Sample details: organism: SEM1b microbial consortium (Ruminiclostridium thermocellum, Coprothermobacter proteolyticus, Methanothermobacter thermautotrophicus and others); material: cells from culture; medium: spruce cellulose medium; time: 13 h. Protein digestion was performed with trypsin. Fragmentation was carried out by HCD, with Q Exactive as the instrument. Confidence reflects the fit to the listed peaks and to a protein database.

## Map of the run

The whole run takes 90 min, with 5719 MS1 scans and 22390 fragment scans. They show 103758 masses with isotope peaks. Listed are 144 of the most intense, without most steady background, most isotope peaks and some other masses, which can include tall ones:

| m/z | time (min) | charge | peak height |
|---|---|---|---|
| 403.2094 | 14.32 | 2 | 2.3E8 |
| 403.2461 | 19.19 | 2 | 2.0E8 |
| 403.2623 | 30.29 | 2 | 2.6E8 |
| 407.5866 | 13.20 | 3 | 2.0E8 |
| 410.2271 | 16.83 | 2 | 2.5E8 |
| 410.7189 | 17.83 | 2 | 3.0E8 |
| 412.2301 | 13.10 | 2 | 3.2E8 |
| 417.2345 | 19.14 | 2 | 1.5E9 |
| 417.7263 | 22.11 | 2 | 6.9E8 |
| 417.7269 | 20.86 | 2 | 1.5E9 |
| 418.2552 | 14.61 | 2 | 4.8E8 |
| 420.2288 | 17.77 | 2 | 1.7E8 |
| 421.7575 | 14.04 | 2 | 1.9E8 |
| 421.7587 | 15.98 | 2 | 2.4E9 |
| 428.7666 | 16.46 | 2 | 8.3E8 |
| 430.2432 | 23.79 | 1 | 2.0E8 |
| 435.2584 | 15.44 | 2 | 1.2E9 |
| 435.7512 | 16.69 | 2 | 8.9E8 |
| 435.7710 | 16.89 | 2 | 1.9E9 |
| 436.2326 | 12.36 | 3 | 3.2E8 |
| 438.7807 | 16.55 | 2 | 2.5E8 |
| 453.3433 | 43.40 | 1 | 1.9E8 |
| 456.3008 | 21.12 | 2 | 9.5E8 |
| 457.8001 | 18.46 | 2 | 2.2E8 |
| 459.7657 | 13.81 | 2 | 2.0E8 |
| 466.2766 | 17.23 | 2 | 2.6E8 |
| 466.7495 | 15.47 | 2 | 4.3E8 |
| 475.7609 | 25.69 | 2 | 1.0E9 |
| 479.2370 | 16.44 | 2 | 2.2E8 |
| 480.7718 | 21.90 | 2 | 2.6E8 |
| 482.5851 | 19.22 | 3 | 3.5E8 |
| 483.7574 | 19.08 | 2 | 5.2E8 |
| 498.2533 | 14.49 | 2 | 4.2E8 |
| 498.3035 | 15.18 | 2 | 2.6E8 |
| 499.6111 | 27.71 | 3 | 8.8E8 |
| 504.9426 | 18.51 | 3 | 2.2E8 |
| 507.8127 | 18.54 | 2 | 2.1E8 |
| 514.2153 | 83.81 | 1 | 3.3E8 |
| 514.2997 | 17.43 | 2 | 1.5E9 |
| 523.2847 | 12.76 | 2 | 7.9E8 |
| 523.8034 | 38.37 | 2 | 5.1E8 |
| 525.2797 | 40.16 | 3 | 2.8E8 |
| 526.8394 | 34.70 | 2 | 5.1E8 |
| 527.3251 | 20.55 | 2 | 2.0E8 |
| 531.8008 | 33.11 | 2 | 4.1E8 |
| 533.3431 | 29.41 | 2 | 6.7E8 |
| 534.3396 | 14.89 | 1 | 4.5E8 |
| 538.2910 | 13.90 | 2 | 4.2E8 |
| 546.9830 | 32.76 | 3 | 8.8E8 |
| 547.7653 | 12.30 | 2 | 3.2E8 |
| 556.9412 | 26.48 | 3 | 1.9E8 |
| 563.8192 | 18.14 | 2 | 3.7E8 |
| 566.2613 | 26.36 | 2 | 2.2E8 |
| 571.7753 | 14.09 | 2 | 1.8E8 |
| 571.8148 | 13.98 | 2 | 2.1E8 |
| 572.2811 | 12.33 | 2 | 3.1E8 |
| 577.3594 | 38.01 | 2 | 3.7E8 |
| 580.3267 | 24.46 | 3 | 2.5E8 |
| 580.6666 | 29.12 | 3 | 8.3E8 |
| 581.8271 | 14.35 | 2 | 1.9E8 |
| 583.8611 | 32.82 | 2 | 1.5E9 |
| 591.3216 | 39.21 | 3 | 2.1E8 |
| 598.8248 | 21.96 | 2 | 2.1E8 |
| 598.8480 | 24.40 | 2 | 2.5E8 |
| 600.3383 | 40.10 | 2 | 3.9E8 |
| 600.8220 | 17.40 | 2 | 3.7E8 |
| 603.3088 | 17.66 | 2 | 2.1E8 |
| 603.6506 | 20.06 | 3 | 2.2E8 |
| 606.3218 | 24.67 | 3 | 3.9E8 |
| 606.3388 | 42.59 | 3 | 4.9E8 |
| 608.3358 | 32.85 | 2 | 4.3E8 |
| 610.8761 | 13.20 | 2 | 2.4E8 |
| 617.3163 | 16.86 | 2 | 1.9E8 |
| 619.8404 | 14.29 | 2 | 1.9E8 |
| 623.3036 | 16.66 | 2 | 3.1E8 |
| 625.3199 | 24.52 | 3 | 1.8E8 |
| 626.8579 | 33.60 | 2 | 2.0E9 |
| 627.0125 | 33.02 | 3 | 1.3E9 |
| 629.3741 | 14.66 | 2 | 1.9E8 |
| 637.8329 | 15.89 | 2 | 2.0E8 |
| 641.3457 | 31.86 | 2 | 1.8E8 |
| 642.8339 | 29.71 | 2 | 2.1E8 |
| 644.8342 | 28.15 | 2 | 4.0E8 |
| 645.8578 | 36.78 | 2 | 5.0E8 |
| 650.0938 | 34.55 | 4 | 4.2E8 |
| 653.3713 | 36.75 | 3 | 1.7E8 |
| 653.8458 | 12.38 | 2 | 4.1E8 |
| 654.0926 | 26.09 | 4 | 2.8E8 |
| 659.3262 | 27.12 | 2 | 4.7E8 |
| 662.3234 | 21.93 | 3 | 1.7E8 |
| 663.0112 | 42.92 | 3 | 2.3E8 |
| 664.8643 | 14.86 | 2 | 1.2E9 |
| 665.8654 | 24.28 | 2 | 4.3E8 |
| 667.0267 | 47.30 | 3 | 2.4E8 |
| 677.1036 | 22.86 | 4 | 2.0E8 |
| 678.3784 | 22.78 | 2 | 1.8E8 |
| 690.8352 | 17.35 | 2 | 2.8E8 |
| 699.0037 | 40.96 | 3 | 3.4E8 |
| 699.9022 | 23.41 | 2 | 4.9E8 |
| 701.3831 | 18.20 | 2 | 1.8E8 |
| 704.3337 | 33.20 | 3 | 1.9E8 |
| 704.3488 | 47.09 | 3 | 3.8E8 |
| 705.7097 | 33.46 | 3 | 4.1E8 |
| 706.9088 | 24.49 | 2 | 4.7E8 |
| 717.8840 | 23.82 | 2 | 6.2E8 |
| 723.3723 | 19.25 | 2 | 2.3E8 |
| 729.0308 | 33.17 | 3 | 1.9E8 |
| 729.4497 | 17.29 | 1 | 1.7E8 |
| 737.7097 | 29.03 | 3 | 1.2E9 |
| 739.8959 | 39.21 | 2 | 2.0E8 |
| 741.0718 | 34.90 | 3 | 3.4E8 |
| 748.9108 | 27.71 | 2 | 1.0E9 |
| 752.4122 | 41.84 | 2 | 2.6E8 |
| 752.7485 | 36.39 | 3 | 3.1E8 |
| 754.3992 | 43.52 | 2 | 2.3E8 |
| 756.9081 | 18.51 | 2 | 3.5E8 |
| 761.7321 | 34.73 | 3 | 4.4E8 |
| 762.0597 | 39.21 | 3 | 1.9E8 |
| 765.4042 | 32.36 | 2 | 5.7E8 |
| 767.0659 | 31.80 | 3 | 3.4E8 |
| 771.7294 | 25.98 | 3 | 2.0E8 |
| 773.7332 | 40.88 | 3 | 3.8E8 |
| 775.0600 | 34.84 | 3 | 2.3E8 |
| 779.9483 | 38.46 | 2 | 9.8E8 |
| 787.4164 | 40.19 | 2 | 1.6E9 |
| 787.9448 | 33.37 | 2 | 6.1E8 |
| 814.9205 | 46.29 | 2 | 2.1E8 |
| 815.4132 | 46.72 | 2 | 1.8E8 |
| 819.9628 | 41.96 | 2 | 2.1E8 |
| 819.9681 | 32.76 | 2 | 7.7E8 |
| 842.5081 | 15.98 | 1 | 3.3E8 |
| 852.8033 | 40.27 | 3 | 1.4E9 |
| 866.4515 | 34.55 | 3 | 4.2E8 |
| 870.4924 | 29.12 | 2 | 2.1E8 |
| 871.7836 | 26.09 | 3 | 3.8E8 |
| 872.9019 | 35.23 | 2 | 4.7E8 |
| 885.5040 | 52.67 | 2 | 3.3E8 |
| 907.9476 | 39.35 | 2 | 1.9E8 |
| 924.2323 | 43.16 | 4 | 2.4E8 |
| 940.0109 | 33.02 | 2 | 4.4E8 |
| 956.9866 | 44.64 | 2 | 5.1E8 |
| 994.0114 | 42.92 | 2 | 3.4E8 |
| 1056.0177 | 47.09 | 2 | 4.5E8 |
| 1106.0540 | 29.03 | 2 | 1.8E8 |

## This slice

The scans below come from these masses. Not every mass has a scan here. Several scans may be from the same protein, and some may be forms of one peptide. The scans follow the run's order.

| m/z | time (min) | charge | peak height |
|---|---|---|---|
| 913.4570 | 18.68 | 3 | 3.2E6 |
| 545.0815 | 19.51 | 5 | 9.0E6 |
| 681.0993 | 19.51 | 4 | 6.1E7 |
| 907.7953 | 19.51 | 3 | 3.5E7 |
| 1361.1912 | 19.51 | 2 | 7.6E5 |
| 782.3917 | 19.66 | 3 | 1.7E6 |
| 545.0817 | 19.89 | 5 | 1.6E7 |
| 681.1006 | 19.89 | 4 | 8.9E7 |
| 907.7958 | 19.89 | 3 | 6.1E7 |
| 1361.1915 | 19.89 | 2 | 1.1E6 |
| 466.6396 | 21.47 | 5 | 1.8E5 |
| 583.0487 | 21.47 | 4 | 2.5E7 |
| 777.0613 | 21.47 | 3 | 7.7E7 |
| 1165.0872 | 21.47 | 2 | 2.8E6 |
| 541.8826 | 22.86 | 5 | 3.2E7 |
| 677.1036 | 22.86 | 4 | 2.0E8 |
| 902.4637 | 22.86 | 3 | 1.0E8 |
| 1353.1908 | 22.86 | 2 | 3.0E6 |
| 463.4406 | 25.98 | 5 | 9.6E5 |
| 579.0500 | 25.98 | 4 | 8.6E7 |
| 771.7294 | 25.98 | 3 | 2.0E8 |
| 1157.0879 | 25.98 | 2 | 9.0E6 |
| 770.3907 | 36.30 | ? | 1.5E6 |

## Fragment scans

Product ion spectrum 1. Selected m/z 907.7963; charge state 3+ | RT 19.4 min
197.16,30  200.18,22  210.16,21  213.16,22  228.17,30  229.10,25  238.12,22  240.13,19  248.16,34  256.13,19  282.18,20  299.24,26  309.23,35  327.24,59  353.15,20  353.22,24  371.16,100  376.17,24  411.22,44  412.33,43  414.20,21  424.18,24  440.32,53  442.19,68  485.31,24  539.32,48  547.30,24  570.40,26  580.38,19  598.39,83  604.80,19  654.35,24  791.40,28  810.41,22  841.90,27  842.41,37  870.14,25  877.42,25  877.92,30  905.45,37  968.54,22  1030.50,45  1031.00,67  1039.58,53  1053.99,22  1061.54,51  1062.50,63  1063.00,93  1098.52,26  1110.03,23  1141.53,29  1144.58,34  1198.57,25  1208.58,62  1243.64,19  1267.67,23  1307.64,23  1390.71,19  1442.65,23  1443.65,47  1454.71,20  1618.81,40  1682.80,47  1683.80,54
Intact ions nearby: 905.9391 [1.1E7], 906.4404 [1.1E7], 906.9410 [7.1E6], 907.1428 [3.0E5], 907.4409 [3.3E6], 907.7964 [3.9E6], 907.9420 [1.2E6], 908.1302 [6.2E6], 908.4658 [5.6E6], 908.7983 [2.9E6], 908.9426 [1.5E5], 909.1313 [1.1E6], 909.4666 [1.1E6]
Ions assigned: 248.16 [y2 +TK], 411.22 [y3 +Y], 539.32 [y4 +K], 654.35 [y5 +D], 791.40 [y6 +H], 905.45 [y7 +N], 1061.54 [y9 +GV], 1307.64 [y11 +VM[Oxidation]], 1454.71 [y12 +F], 1682.80 [y14 +PM], 841.90 [y14²⁺], 877.42 [y15²⁺ +A], 1062.50 [y19²⁺], 1141.53 [y21²⁺ +SA], 228.17 [b2 +KV], 327.24 [b3 +V], 440.32 [b4 +I], 598.39 [b6 +SA], 968.54 [b10], 1039.58 [b11 +A], 1267.67 [b13 +PM], 1144.58 [y10-CH4SO], 1243.64 [y11-CH4SO], 1390.71 [y12-CH4SO], 1618.81 [y14-CH4SO], 1030.50 [y19-CH4SO²⁺], 1053.99 [y19-NH3²⁺], 210.16 [b2-H2O], 309.23 [b3-H2O], 580.38 [b6-H2O], 200.18 [a2], 299.24 [a3], 412.33 [a4], 570.40 [a6], 213.16 [internal VI], 229.10 [internal PM], 238.12 [internal SAP-H2O], 256.13 [internal SAP], 371.16 [internal PSAD], 376.17 [internal PMF], 442.19 [internal PSADA], 842.41 [y14²⁺ iso1], 877.92 [y15²⁺ iso1], 1031.00 [y19-CH4SO²⁺ iso1], 1063.00 [y19²⁺ iso1], 1683.80 [y14 iso1]
Sequence: KVVISAPSADAPMFVM[Oxidation]GVNHDKYTK [0.99]
Source protein: Glyceraldehyde-3-phosphate dehydrogenase (Cthe_0137, A3DBP9, Acetivibrio thermocellus)

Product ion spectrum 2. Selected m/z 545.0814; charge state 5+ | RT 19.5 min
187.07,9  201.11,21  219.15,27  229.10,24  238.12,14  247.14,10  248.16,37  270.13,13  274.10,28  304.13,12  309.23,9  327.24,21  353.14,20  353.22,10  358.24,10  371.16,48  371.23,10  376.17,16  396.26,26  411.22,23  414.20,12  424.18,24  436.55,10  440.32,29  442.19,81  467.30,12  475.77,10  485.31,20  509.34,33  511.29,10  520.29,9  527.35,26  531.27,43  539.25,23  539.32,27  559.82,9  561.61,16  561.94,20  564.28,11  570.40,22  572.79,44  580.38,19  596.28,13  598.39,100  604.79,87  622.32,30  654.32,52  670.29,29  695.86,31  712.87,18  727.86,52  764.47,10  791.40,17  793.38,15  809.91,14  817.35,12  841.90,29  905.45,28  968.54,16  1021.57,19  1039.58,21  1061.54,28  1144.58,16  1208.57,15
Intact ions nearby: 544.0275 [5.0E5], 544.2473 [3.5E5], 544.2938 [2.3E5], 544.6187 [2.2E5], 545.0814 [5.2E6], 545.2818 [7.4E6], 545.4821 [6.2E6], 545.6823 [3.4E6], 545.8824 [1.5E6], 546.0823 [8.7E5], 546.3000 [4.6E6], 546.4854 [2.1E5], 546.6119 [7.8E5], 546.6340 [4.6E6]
Same neutral mass as scan 1, in a different charge state and at about the same time. Recurring here: scan 1's b11, y2, y3, y4, y6, y7, y9 and y14²⁺.
Ions assigned: 248.16 [y2 +TK], 411.22 [y3 +Y], 539.32 [y4 +K], 791.40 [y6 +HD], 905.45 [y7 +N], 1061.54 [y9 +GV], 531.27 [y9²⁺], 1208.57 [y10 +M[Oxidation]], 604.79 [y10²⁺], 654.32 [y11²⁺ +V], 436.55 [y11³⁺], 727.86 [y12²⁺ +F], 793.38 [y13²⁺ +M], 841.90 [y14²⁺ +P], 561.61 [y14³⁺], 327.24 [b3 +KVV], 440.32 [b4 +I], 527.35 [b5 +S], 598.39 [b6 +A], 968.54 [b10], 1039.58 [b11 +A], 520.29 [b11²⁺], 1144.58 [y10-CH4SO], 572.79 [y10-CH4SO²⁺], 596.28 [y10-NH3²⁺], 622.32 [y11-CH4SO²⁺], 695.86 [y12-CH4SO²⁺], 809.91 [y14-CH4SO²⁺], 309.23 [b3-H2O], 509.34 [b5-H2O], 580.38 [b6-H2O], 764.47 [b8-H2O], 475.77 [b10-H2O²⁺], 1021.57 [b11-H2O], 511.29 [b11-H2O²⁺], 559.82 [b12-H2O²⁺], 570.40 [a6], 187.07 [internal AD], 201.11 [internal PM-CO], 219.15 [internal FV-CO], 229.10 [internal PM], 247.14 [internal FV], 274.10 [internal SAD], 304.13 [internal VM[Oxidation]G], 371.16 [internal PSAD], 371.23 [internal VISA], 376.17 [internal PMF], 442.19 [internal PSADA], 539.25 [internal PSADAP], 561.94 [y14³⁺ iso1]
Sequence: KVVISAPSADAPMFVM[Oxidation]GVNHDKYTK [0.99]
Source protein: Glyceraldehyde-3-phosphate dehydrogenase (Cthe_0137, A3DBP9, Acetivibrio thermocellus)

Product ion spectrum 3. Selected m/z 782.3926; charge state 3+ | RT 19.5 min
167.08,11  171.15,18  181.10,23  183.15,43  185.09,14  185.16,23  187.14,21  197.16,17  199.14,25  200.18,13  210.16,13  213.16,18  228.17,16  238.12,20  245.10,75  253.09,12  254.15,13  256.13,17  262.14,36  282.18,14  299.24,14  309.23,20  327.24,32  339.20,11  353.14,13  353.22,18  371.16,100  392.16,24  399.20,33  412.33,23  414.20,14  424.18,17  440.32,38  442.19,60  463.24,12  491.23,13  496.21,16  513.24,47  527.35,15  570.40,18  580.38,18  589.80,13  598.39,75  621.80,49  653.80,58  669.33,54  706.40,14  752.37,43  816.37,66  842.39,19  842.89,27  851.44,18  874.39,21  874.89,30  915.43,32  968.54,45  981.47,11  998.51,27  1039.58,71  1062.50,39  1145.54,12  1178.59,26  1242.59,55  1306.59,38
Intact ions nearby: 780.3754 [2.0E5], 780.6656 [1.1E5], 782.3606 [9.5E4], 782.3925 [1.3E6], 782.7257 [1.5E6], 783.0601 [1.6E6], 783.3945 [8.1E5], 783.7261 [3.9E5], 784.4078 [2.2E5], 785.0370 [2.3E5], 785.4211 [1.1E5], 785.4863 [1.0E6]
Compared with scan 1, this peptide measures about 376.21 Da lighter. The peaks in common include that scan's b2, b3, b4, b6, b10 and b11. Moved by the same mass, divided by the ion's charge: that scan's y14 to 1306.59 (y11 here), y14²⁺ to 653.80 (y11²⁺ here), y19²⁺ to 874.39 (y16²⁺ here).
Ions assigned: 262.14 [y2 +DK], 399.20 [y3 +H], 513.24 [y4 +N], 669.33 [y6 +GV], 816.37 [y7 +M[Oxidation]], 915.43 [y8 +V], 1062.50 [y9 +F], 1306.59 [y11 +PM[Oxidation]], 653.80 [y11²⁺], 874.39 [y16²⁺], 228.17 [b2 +KV], 327.24 [b3 +V], 440.32 [b4 +I], 527.35 [b5 +S], 598.39 [b6 +A], 968.54 [b10], 1039.58 [b11 +A], 496.21 [y4-NH3], 752.37 [y7-CH4SO], 851.44 [y8-CH4SO], 998.51 [y9-CH4SO], 1145.54 [y10-CH4SO], 1242.59 [y11-CH4SO], 621.80 [y11-CH4SO²⁺], 842.39 [y16-CH4SO²⁺], 210.16 [b2-H2O], 309.23 [b3-H2O], 580.38 [b6-H2O], 200.18 [a2], 299.24 [a3], 412.33 [a4], 570.40 [a6], 167.08 [internal PS-H2O], 171.15 [internal VV-CO], 185.09 [internal PS], 185.16 [internal VI-CO], 199.14 [internal VV], 213.16 [internal VI], 238.12 [internal SAP-H2O], 245.10 [internal PM[Oxidation]], 253.09 [internal HD], 256.13 [internal SAP], 371.16 [internal PSAD], 392.16 [internal PM[Oxidation]F], 442.19 [internal PSADA], 491.23 [internal PM[Oxidation]FV], 842.89 [y16-CH4SO²⁺ iso1], 874.89 [y16²⁺ iso1]
Sequence: KVVISAPSADAPM[Oxidation]FVM[Oxidation]GVNHDK [0.99]
Source protein: Glyceraldehyde-3-phosphate dehydrogenase (Cthe_0137, A3DBP9, Acetivibrio thermocellus)

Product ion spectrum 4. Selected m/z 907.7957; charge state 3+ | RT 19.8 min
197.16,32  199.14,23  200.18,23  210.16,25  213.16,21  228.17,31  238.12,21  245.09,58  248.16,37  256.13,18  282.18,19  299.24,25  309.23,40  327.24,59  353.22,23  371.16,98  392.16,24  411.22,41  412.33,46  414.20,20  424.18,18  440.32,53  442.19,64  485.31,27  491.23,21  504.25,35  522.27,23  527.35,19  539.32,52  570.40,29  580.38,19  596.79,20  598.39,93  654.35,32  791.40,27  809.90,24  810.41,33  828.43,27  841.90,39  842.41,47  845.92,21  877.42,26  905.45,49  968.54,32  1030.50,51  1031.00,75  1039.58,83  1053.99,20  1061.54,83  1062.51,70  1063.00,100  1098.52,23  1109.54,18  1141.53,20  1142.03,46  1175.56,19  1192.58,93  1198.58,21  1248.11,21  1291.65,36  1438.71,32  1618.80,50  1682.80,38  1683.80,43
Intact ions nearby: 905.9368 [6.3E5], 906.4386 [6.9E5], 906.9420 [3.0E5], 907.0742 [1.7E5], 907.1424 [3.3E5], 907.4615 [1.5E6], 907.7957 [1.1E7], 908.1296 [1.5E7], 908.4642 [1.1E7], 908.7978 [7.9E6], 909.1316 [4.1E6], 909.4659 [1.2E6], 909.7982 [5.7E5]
Same precursor as scan 1 and at about the same time. A modification may sit on another residue here, which would move the fragments between the two sites. The peaks in common include scan 1's y6, y7, y9, y14, y14²⁺, y15²⁺, y19²⁺ and y21²⁺.
Ions assigned: 248.16 [y2 +TK], 411.22 [y3 +Y], 539.32 [y4 +K], 654.35 [y5 +D], 791.40 [y6 +H], 905.45 [y7 +N], 1061.54 [y9 +GV], 1192.58 [y10 +M], 596.79 [y10²⁺], 1291.65 [y11 +V], 1438.71 [y12 +F], 1682.80 [y14 +PM[Oxidation]], 841.90 [y14²⁺], 877.42 [y15²⁺ +A], 1062.51 [y19²⁺], 1141.53 [y21²⁺ +SA], 228.17 [b2 +KV], 327.24 [b3 +V], 440.32 [b4 +I], 527.35 [b5 +S], 598.39 [b6 +A], 968.54 [b10], 1039.58 [b11 +A], 522.27 [y9-H2O²⁺], 1175.56 [y10-NH3], 1618.80 [y14-CH4SO], 809.90 [y14-CH4SO²⁺], 1030.50 [y19-CH4SO²⁺], 1053.99 [y19-NH3²⁺], 1109.54 [y21-CH4SO²⁺], 210.16 [b2-H2O], 309.23 [b3-H2O], 580.38 [b6-H2O], 200.18 [a2], 299.24 [a3], 412.33 [a4], 570.40 [a6], 199.14 [internal VV], 213.16 [internal VI], 238.12 [internal SAP-H2O], 245.09 [internal PM[Oxidation]], 256.13 [internal SAP], 371.16 [internal PSAD], 392.16 [internal PM[Oxidation]F], 442.19 [internal PSADA], 491.23 [internal PM[Oxidation]FV], 810.41 [y14-CH4SO²⁺ iso1], 842.41 [y14²⁺ iso1], 1031.00 [y19-CH4SO²⁺ iso1], 1063.00 [y19²⁺ iso1], 1142.03 [y21²⁺ iso1], 1683.80 [y14 iso1]
Sequence: KVVISAPSADAPM[Oxidation]FVMGVNHDKYTK [0.99]
Source protein: Glyceraldehyde-3-phosphate dehydrogenase (Cthe_0137, A3DBP9, Acetivibrio thermocellus)

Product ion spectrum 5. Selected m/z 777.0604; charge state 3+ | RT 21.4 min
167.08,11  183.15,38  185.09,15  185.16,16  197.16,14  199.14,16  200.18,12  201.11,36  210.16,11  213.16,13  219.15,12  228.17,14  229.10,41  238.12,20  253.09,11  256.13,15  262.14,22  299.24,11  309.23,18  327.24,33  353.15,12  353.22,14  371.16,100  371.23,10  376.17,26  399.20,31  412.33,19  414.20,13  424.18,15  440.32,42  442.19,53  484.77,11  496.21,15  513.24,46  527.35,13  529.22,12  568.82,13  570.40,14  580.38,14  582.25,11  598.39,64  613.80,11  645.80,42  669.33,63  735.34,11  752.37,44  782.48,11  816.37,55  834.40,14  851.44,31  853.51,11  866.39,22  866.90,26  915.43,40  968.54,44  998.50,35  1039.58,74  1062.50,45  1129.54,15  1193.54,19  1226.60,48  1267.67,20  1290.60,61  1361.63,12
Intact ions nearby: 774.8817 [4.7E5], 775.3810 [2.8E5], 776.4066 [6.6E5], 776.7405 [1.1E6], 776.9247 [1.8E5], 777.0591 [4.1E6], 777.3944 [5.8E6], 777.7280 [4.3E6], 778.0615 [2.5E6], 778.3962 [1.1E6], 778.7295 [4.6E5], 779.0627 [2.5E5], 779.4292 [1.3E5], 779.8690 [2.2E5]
Relative to scan 3, the neutral mass is about 16.00 Da lighter. Recurring here: scan 3's b11, y2, y3, y4, y6, y7, y8 and y9. Moved by the same mass, divided by the ion's charge: that scan's y11 to 1290.60, y11²⁺ to 645.80, y16²⁺ to 866.39.
Ions assigned: 262.14 [y2 +DK], 399.20 [y3 +H], 513.24 [y4 +N], 669.33 [y6 +GV], 816.37 [y7 +M[Oxidation]], 915.43 [y8 +V], 1062.50 [y9 +F], 1193.54 [y10 +M], 1290.60 [y11 +P], 645.80 [y11²⁺], 1361.63 [y12 +A], 866.39 [y16²⁺], 228.17 [b2 +KV], 327.24 [b3 +V], 440.32 [b4 +I], 527.35 [b5 +S], 598.39 [b6 +A], 782.48 [b8 +PS], 853.51 [b9 +A], 968.54 [b10 +D], 484.77 [b10²⁺], 1039.58 [b11 +A], 568.82 [b12²⁺ +P], 1267.67 [b13 +M], 496.21 [y4-NH3], 752.37 [y7-CH4SO], 851.44 [y8-CH4SO], 998.50 [y9-CH4SO], 1129.54 [y10-CH4SO], 1226.60 [y11-CH4SO], 613.80 [y11-CH4SO²⁺], 834.40 [y16-CH4SO²⁺], 210.16 [b2-H2O], 309.23 [b3-H2O], 580.38 [b6-H2O], 200.18 [a2], 299.24 [a3], 412.33 [a4], 570.40 [a6], 167.08 [internal PS-H2O], 185.09 [internal PS], 185.16 [internal VI-CO], 199.14 [internal VV], 201.11 [internal PM-CO], 213.16 [internal VI], 229.10 [internal PM], 238.12 [internal SAP-H2O], 253.09 [internal HD], 256.13 [internal SAP], 371.16 [internal PSAD], 371.23 [internal VISA], 376.17 [internal PMF], 442.19 [internal PSADA], 866.90 [y16²⁺ iso1]
Sequence: KVVISAPSADAPMFVM[Oxidation]GVNHDK [0.99]
Source protein: Glyceraldehyde-3-phosphate dehydrogenase (Cthe_0137, A3DBP9, Acetivibrio thermocellus)

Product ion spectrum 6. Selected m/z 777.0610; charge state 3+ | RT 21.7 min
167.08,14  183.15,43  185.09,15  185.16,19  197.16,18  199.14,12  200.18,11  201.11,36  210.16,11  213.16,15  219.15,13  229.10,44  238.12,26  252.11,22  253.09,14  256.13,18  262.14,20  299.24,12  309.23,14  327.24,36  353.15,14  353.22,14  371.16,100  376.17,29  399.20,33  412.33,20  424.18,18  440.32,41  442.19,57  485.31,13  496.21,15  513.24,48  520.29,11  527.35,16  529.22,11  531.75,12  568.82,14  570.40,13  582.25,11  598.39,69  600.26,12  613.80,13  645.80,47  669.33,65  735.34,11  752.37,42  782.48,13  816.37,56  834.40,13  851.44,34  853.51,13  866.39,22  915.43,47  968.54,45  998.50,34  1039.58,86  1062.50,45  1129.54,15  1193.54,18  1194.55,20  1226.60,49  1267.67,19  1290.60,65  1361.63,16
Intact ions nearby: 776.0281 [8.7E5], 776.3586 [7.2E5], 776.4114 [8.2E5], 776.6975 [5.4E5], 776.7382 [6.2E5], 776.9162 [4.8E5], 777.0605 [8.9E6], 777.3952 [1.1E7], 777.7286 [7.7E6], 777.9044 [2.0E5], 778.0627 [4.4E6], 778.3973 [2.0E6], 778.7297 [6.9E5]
Same precursor as scan 5 and at about the same time. The peaks in common include scan 5's y7, y8, y9, y10, y11, y11²⁺, y12 and y16²⁺.
Ions assigned: 262.14 [y2 +DK], 399.20 [y3 +H], 513.24 [y4 +N], 669.33 [y6 +GV], 816.37 [y7 +M[Oxidation]], 915.43 [y8 +V], 1062.50 [y9 +F], 531.75 [y9²⁺], 1193.54 [y10 +M], 1290.60 [y11 +P], 645.80 [y11²⁺], 1361.63 [y12 +A], 866.39 [y16²⁺], 327.24 [b3 +KVV], 440.32 [b4 +I], 527.35 [b5 +S], 598.39 [b6 +A], 782.48 [b8 +PS], 853.51 [b9 +A], 968.54 [b10 +D], 1039.58 [b11 +A], 520.29 [b11²⁺], 568.82 [b12²⁺ +P], 1267.67 [b13 +M], 496.21 [y4-NH3], 752.37 [y7-CH4SO], 851.44 [y8-CH4SO], 998.50 [y9-CH4SO], 1129.54 [y10-CH4SO], 1226.60 [y11-CH4SO], 613.80 [y11-CH4SO²⁺], 834.40 [y16-CH4SO²⁺], 210.16 [b2-H2O], 309.23 [b3-H2O], 200.18 [a2], 299.24 [a3], 412.33 [a4], 570.40 [a6], 167.08 [internal PS-H2O], 185.09 [internal PS], 185.16 [internal VI-CO], 199.14 [internal VV], 201.11 [internal PM-CO], 213.16 [internal VI], 229.10 [internal PM], 238.12 [internal SAP-H2O], 252.11 [internal NH], 253.09 [internal HD], 256.13 [internal SAP], 371.16 [internal PSAD], 376.17 [internal PMF], 442.19 [internal PSADA], 1194.55 [y10 iso1]
Sequence: KVVISAPSADAPMFVM[Oxidation]GVNHDK [0.99]
Source protein: Glyceraldehyde-3-phosphate dehydrogenase (Cthe_0137, A3DBP9, Acetivibrio thermocellus)

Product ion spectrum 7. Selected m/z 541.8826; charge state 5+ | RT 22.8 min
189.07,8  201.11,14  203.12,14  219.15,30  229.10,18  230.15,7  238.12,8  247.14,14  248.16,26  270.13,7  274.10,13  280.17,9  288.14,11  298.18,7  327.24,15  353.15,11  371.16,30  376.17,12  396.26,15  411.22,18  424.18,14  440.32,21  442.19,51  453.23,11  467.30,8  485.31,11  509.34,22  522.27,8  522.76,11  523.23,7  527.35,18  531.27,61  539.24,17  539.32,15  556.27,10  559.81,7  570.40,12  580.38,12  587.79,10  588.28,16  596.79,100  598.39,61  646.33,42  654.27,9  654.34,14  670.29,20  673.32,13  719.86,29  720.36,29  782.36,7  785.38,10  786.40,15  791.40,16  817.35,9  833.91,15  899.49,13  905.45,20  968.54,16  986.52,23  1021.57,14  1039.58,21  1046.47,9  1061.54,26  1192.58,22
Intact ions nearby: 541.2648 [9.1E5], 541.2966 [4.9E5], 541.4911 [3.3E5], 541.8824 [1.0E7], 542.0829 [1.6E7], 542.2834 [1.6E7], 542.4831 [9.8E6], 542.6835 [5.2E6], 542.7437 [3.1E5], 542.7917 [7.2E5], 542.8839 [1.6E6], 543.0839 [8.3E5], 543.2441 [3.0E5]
Compared with scan 4, the neutral mass is about 15.99 Da lighter. Recurring here: that scan's y3, y4, y5, y6, y7, y9, y10 and y10²⁺. Moved by the same mass, divided by the ion's charge: scan 4's y14²⁺ to 833.91.
Ions assigned: 248.16 [y2 +TK], 411.22 [y3 +Y], 539.32 [y4 +K], 654.34 [y5 +D], 791.40 [y6 +H], 905.45 [y7 +N], 453.23 [y7²⁺], 1061.54 [y9 +GV], 531.27 [y9²⁺], 1192.58 [y10 +M], 596.79 [y10²⁺], 646.33 [y11²⁺ +V], 719.86 [y12²⁺ +F], 785.38 [y13²⁺ +M], 833.91 [y14²⁺ +P], 556.27 [y14³⁺], 327.24 [b3 +KVV], 440.32 [b4 +I], 527.35 [b5 +S], 598.39 [b6 +A], 968.54 [b10], 1039.58 [b11 +A], 230.15 [y2-H2O], 522.27 [y9-H2O²⁺], 522.76 [y9-NH3²⁺], 587.79 [y10-H2O²⁺], 588.28 [y10-NH3²⁺], 509.34 [b5-H2O], 580.38 [b6-H2O], 1021.57 [b11-H2O], 559.81 [b12-H2O²⁺], 570.40 [a6], 189.07 [internal MG], 201.11 [internal PM-CO], 219.15 [internal FV-CO], 229.10 [internal PM], 247.14 [internal FV], 274.10 [internal SAD], 288.14 [internal VMG], 371.16 [internal PSAD], 376.17 [internal PMF], 442.19 [internal PSADA], 539.24 [internal PSADAP], 720.36 [y12²⁺ iso1]
Sequence: KVVISAPSADAPMFVMGVNHDKYTK [0.99]
Source protein: Glyceraldehyde-3-phosphate dehydrogenase (Cthe_0137, A3DBP9, Acetivibrio thermocellus)

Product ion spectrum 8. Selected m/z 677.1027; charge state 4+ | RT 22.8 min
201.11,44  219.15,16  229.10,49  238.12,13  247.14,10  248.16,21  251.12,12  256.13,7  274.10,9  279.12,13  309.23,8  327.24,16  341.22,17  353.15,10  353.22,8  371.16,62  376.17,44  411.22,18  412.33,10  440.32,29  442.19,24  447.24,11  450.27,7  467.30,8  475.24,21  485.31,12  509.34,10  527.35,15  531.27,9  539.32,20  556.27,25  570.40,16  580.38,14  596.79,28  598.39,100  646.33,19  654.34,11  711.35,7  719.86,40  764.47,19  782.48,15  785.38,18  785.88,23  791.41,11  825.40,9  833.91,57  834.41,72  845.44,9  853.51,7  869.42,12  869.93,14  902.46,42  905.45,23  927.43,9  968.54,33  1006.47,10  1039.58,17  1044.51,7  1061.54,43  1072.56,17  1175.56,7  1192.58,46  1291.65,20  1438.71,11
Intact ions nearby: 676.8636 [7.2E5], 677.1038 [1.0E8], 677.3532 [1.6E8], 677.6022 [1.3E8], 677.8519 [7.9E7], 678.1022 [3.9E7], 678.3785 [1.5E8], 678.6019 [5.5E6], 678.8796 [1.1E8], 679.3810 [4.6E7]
Same neutral mass as scan 7, at another charge and at about the same time. The peaks in common include that scan's y9²⁺, y10, y10²⁺, y11²⁺, y12²⁺, y13²⁺, y14²⁺ and y14³⁺.
Ions assigned: 248.16 [y2 +TK], 411.22 [y3 +Y], 539.32 [y4 +K], 654.34 [y5 +D], 791.41 [y6 +H], 905.45 [y7 +N], 1061.54 [y9 +GV], 531.27 [y9²⁺], 1192.58 [y10 +M], 596.79 [y10²⁺], 1291.65 [y11 +V], 646.33 [y11²⁺], 1438.71 [y12 +F], 719.86 [y12²⁺], 785.38 [y13²⁺ +M], 833.91 [y14²⁺ +P], 556.27 [y14³⁺], 869.42 [y15²⁺ +A], 327.24 [b3 +KVV], 440.32 [b4 +I], 527.35 [b5 +S], 598.39 [b6 +A], 782.48 [b8 +PS], 853.51 [b9 +A], 968.54 [b10 +D], 1039.58 [b11 +A], 1044.51 [y9-NH3], 1175.56 [y10-NH3], 711.35 [y12-NH3²⁺], 825.40 [y14-NH3²⁺], 309.23 [b3-H2O], 509.34 [b5-H2O], 580.38 [b6-H2O], 764.47 [b8-H2O], 412.33 [a4], 570.40 [a6], 902.46 [parent³⁺], 201.11 [internal PM-CO], 219.15 [internal FV-CO], 229.10 [internal PM], 238.12 [internal SAP-H2O], 247.14 [internal FV], 251.12 [internal MF-CO], 256.13 [internal SAP], 274.10 [internal SAD], 279.12 [internal MF], 371.16 [internal PSAD], 376.17 [internal PMF], 442.19 [internal PSADA], 475.24 [internal PMFV], 785.88 [y13²⁺ iso1], 834.41 [y14²⁺ iso1], 869.93 [y15²⁺ iso1]
Sequence: KVVISAPSADAPMFVMGVNHDKYTK [0.99]
Source protein: Glyceraldehyde-3-phosphate dehydrogenase (Cthe_0137, A3DBP9, Acetivibrio thermocellus)

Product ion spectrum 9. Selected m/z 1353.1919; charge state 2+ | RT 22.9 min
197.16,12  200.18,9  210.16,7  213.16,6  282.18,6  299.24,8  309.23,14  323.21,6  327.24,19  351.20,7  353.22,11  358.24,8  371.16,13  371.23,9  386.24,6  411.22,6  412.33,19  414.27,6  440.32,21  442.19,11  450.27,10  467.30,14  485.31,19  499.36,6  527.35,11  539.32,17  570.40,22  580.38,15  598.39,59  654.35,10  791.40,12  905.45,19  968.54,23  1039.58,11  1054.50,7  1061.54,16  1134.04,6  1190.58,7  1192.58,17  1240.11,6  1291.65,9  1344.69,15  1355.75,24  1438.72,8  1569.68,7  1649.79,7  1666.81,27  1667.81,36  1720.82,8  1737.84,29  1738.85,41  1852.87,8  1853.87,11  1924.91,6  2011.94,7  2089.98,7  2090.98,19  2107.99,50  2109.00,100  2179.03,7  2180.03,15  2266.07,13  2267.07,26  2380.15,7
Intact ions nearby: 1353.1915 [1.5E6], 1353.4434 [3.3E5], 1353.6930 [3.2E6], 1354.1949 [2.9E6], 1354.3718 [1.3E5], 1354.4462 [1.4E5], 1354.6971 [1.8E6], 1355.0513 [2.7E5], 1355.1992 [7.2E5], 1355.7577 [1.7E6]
Same neutral mass as scan 7, in a different charge state and at about the same time. Shared peaks include that scan's b11, y3, y4, y5, y6, y7, y9 and y10.
Ions assigned: 411.22 [y3 +YTK], 539.32 [y4 +K], 654.35 [y5 +D], 791.40 [y6 +H], 905.45 [y7 +N], 1061.54 [y9 +GV], 1192.58 [y10 +M], 1291.65 [y11 +V], 1438.72 [y12 +F], 1666.81 [y14 +PM], 1737.84 [y15 +A], 1852.87 [y16 +D], 2107.99 [y19 +PSA], 1054.50 [y19²⁺], 2179.03 [y20 +A], 2266.07 [y21 +S], 327.24 [b3 +KVV], 440.32 [b4 +I], 527.35 [b5 +S], 598.39 [b6 +A], 968.54 [b10], 1039.58 [b11 +A], 1649.79 [y14-NH3], 1720.82 [y15-NH3], 2089.98 [y19-H2O], 2090.98 [y19-NH3], 210.16 [b2-H2O], 309.23 [b3-H2O], 580.38 [b6-H2O], 200.18 [a2], 299.24 [a3], 412.33 [a4], 499.36 [a5], 570.40 [a6], 1344.69 [parent-NH3²⁺], 213.16 [internal VI], 371.16 [internal PSAD], 371.23 [internal VISA], 442.19 [internal PSADA], 1667.81 [y14 iso1], 1738.85 [y15 iso1], 1853.87 [y16 iso1], 2109.00 [y19 iso1], 2180.03 [y20 iso1], 2267.07 [y21 iso1]
Sequence: KVVISAPSADAPMFVMGVNHDKYTK [0.99]
Source protein: Glyceraldehyde-3-phosphate dehydrogenase (Cthe_0137, A3DBP9, Acetivibrio thermocellus)

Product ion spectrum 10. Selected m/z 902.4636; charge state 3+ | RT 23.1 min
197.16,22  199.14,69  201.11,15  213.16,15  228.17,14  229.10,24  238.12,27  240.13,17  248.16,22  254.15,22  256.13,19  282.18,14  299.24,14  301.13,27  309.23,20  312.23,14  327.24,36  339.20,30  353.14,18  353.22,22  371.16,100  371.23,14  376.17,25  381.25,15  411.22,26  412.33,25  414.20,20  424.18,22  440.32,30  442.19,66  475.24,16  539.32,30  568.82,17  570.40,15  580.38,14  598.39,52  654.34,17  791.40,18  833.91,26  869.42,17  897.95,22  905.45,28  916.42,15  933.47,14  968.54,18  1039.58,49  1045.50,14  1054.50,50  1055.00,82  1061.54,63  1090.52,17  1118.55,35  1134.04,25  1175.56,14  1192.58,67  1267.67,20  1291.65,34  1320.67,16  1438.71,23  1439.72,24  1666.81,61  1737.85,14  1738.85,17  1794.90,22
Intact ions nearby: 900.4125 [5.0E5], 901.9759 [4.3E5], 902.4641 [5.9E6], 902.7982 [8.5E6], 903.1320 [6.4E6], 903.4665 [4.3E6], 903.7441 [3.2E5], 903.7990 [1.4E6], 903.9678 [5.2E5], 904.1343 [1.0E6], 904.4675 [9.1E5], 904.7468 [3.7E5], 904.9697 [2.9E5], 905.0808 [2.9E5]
Same neutral mass as scan 9, in a different charge state and at about the same time. Recurring here: that scan's y7, y9, y10, y11, y12, y14, y15 and y19²⁺.
Ions assigned: 248.16 [y2 +TK], 411.22 [y3 +Y], 539.32 [y4 +K], 654.34 [y5 +D], 791.40 [y6 +H], 905.45 [y7 +N], 1061.54 [y9 +GV], 1192.58 [y10 +M], 1291.65 [y11 +V], 1438.71 [y12 +F], 1666.81 [y14 +PM], 833.91 [y14²⁺], 1737.85 [y15 +A], 869.42 [y15²⁺], 1054.50 [y19²⁺], 228.17 [b2 +KV], 327.24 [b3 +V], 440.32 [b4 +I], 598.39 [b6 +SA], 968.54 [b10], 1039.58 [b11 +A], 568.82 [b12²⁺ +P], 1267.67 [b13 +M], 1175.56 [y10-NH3], 1045.50 [y19-H2O²⁺], 309.23 [b3-H2O], 580.38 [b6-H2O], 299.24 [a3], 412.33 [a4], 570.40 [a6], 199.14 [internal VV], 201.11 [internal PM-CO], 213.16 [internal VI], 229.10 [internal PM], 238.12 [internal SAP-H2O], 256.13 [internal SAP], 312.23 [internal VVI], 371.16 [internal PSAD], 371.23 [internal VISA], 376.17 [internal PMF], 442.19 [internal PSADA], 475.24 [internal PMFV], 1055.00 [y19²⁺ iso1], 1439.72 [y12 iso1], 1738.85 [y15 iso1]
Sequence: KVVISAPSADAPMFVMGVNHDKYTK [0.99]
Source protein: Glyceraldehyde-3-phosphate dehydrogenase (Cthe_0137, A3DBP9, Acetivibrio thermocellus)

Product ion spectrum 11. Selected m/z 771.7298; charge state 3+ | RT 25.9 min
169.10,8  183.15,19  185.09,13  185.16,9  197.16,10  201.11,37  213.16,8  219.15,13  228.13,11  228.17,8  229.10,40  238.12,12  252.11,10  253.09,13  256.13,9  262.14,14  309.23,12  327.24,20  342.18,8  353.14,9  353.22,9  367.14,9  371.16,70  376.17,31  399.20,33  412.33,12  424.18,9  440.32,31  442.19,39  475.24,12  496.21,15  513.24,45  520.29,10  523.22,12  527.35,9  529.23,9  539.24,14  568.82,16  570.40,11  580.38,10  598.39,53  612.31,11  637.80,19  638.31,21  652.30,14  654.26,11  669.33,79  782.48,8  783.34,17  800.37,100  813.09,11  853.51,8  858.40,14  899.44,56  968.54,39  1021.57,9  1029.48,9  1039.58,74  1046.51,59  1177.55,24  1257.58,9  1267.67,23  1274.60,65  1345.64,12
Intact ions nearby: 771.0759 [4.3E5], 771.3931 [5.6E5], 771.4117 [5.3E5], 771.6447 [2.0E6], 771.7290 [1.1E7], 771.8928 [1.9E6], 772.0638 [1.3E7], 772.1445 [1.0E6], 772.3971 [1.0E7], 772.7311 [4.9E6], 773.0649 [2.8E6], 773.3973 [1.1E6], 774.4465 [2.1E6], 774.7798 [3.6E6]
Relative to scan 5, this peptide measures about 15.99 Da lighter. Recurring here: scan 5's b10, b11, b12²⁺, b13, y2, y3, y4 and y6. Moved by the same mass: that scan's y7 to 800.37, y8 to 899.44, y9 to 1046.51, y10 to 1177.55, y11 to 1274.60.
Ions assigned: 262.14 [y2 +DK], 399.20 [y3 +H], 513.24 [y4 +N], 612.31 [y5 +V], 669.33 [y6 +G], 800.37 [y7 +M], 899.44 [y8 +V], 1046.51 [y9 +F], 1177.55 [y10 +M], 1274.60 [y11 +P], 637.80 [y11²⁺], 1345.64 [y12 +A], 858.40 [y16²⁺], 228.17 [b2 +KV], 327.24 [b3 +V], 440.32 [b4 +I], 527.35 [b5 +S], 598.39 [b6 +A], 782.48 [b8 +PS], 853.51 [b9 +A], 968.54 [b10 +D], 1039.58 [b11 +A], 520.29 [b11²⁺], 568.82 [b12²⁺ +P], 1267.67 [b13 +M], 496.21 [y4-NH3], 652.30 [y6-NH3], 783.34 [y7-NH3], 1029.48 [y9-NH3], 1257.58 [y11-NH3], 309.23 [b3-H2O], 580.38 [b6-H2O], 1021.57 [b11-H2O], 412.33 [a4], 570.40 [a6], 169.10 [internal AP], 185.09 [internal PS], 185.16 [internal VI-CO], 201.11 [internal PM-CO], 213.16 [internal VI], 229.10 [internal PM], 238.12 [internal SAP-H2O], 252.11 [internal NH], 253.09 [internal HD], 256.13 [internal SAP], 367.14 [internal NHD], 371.16 [internal PSAD], 376.17 [internal PMF], 442.19 [internal PSADA], 475.24 [internal PMFV], 539.24 [internal PSADAP], 638.31 [y11²⁺ iso1]
Sequence: KVVISAPSADAPMFVMGVNHDK [0.99]
Source protein: Glyceraldehyde-3-phosphate dehydrogenase (Cthe_0137, A3DBP9, Acetivibrio thermocellus)

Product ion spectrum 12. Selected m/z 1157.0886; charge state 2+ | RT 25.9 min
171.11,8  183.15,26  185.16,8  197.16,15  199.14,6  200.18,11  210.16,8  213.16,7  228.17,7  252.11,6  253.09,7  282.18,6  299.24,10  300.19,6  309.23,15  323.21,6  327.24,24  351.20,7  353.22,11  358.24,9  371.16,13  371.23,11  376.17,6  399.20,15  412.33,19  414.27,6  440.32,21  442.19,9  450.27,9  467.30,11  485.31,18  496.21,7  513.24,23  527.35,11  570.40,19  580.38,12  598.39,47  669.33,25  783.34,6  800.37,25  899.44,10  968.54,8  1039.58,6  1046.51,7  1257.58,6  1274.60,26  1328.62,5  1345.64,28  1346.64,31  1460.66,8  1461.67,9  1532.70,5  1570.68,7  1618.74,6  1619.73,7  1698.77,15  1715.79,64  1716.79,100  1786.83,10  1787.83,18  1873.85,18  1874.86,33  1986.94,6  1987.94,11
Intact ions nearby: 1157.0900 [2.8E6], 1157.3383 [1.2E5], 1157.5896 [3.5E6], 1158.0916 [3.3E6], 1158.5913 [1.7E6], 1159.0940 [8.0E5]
The same neutral mass as scan 11, at another charge and at about the same time. Shared peaks include scan 11's y3, y4, y6, y7, y8, y9, y11 and y12.
Ions assigned: 399.20 [y3 +HDK], 513.24 [y4 +N], 669.33 [y6 +GV], 800.37 [y7 +M], 899.44 [y8 +V], 1046.51 [y9 +F], 1274.60 [y11 +PM], 1345.64 [y12 +A], 1460.66 [y13 +D], 1618.74 [y15 +SA], 1715.79 [y16 +P], 1786.83 [y17 +A], 1873.85 [y18 +S], 1986.94 [y19 +I], 228.17 [b2 +KV], 327.24 [b3 +V], 440.32 [b4 +I], 527.35 [b5 +S], 598.39 [b6 +A], 968.54 [b10], 1039.58 [b11 +A], 496.21 [y4-NH3], 783.34 [y7-NH3], 1257.58 [y11-NH3], 1328.62 [y12-NH3], 1698.77 [y16-NH3], 210.16 [b2-H2O], 309.23 [b3-H2O], 580.38 [b6-H2O], 200.18 [a2], 299.24 [a3], 412.33 [a4], 570.40 [a6], 185.16 [internal VI-CO], 199.14 [internal VV], 213.16 [internal VI], 252.11 [internal NH], 253.09 [internal HD], 282.18 [internal VIS-H2O], 300.19 [internal VIS], 371.16 [internal PSAD], 371.23 [internal VISA], 376.17 [internal PMF], 442.19 [internal PSADA], 1346.64 [y12 iso1], 1461.67 [y13 iso1], 1619.73 [y15 iso1], 1716.79 [y16 iso1], 1787.83 [y17 iso1], 1874.86 [y18 iso1], 1987.94 [y19 iso1]
Sequence: KVVISAPSADAPMFVMGVNHDK [0.99]
Source protein: Glyceraldehyde-3-phosphate dehydrogenase (Cthe_0137, A3DBP9, Acetivibrio thermocellus)

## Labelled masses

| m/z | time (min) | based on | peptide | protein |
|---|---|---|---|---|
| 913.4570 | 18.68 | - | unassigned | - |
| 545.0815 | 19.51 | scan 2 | KVVISAPSADAPMFVM[Oxidation]GVNHDKYTK | Glyceraldehyde-3-phosphate dehydrogenase (A3DBP9) |
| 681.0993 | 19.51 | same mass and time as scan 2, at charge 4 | KVVISAPSADAPMFVM[Oxidation]GVNHDKYTK | Glyceraldehyde-3-phosphate dehydrogenase (A3DBP9) |
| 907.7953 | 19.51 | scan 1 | KVVISAPSADAPMFVM[Oxidation]GVNHDKYTK | Glyceraldehyde-3-phosphate dehydrogenase (A3DBP9) |
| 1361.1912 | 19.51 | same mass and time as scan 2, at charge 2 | KVVISAPSADAPMFVM[Oxidation]GVNHDKYTK | Glyceraldehyde-3-phosphate dehydrogenase (A3DBP9) |
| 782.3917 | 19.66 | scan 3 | KVVISAPSADAPM[Oxidation]FVM[Oxidation]GVNHDK | Glyceraldehyde-3-phosphate dehydrogenase (A3DBP9) |
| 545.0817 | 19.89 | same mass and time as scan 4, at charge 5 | KVVISAPSADAPM[Oxidation]FVMGVNHDKYTK | Glyceraldehyde-3-phosphate dehydrogenase (A3DBP9) |
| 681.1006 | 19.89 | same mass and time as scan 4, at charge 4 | KVVISAPSADAPM[Oxidation]FVMGVNHDKYTK | Glyceraldehyde-3-phosphate dehydrogenase (A3DBP9) |
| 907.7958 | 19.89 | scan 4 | KVVISAPSADAPM[Oxidation]FVMGVNHDKYTK | Glyceraldehyde-3-phosphate dehydrogenase (A3DBP9) |
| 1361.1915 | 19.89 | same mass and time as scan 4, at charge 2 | KVVISAPSADAPM[Oxidation]FVMGVNHDKYTK | Glyceraldehyde-3-phosphate dehydrogenase (A3DBP9) |
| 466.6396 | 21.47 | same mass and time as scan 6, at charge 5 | KVVISAPSADAPMFVM[Oxidation]GVNHDK | Glyceraldehyde-3-phosphate dehydrogenase (A3DBP9) |
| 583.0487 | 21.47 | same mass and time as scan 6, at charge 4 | KVVISAPSADAPMFVM[Oxidation]GVNHDK | Glyceraldehyde-3-phosphate dehydrogenase (A3DBP9) |
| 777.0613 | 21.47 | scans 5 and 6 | KVVISAPSADAPMFVM[Oxidation]GVNHDK | Glyceraldehyde-3-phosphate dehydrogenase (A3DBP9) |
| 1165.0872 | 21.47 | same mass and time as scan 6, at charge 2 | KVVISAPSADAPMFVM[Oxidation]GVNHDK | Glyceraldehyde-3-phosphate dehydrogenase (A3DBP9) |
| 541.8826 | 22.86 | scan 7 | KVVISAPSADAPMFVMGVNHDKYTK | Glyceraldehyde-3-phosphate dehydrogenase (A3DBP9) |
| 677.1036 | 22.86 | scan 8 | KVVISAPSADAPMFVMGVNHDKYTK | Glyceraldehyde-3-phosphate dehydrogenase (A3DBP9) |
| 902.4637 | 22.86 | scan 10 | KVVISAPSADAPMFVMGVNHDKYTK | Glyceraldehyde-3-phosphate dehydrogenase (A3DBP9) |
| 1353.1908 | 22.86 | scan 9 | KVVISAPSADAPMFVMGVNHDKYTK | Glyceraldehyde-3-phosphate dehydrogenase (A3DBP9) |
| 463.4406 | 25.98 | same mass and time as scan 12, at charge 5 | KVVISAPSADAPMFVMGVNHDK | Glyceraldehyde-3-phosphate dehydrogenase (A3DBP9) |
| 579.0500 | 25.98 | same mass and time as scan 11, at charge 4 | KVVISAPSADAPMFVMGVNHDK | Glyceraldehyde-3-phosphate dehydrogenase (A3DBP9) |
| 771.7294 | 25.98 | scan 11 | KVVISAPSADAPMFVMGVNHDK | Glyceraldehyde-3-phosphate dehydrogenase (A3DBP9) |
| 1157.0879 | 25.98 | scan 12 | KVVISAPSADAPMFVMGVNHDK | Glyceraldehyde-3-phosphate dehydrogenase (A3DBP9) |
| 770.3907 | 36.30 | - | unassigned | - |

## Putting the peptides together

- Scans 1, 2, 3, 4, 5, 6, 7, 8, 9, 10, 11 and 12: 2 peptides of Glyceraldehyde-3-phosphate dehydrogenase (Cthe_0137, A3DBP9, Acetivibrio thermocellus). These scans cover residues 117-141 of its 336 residues.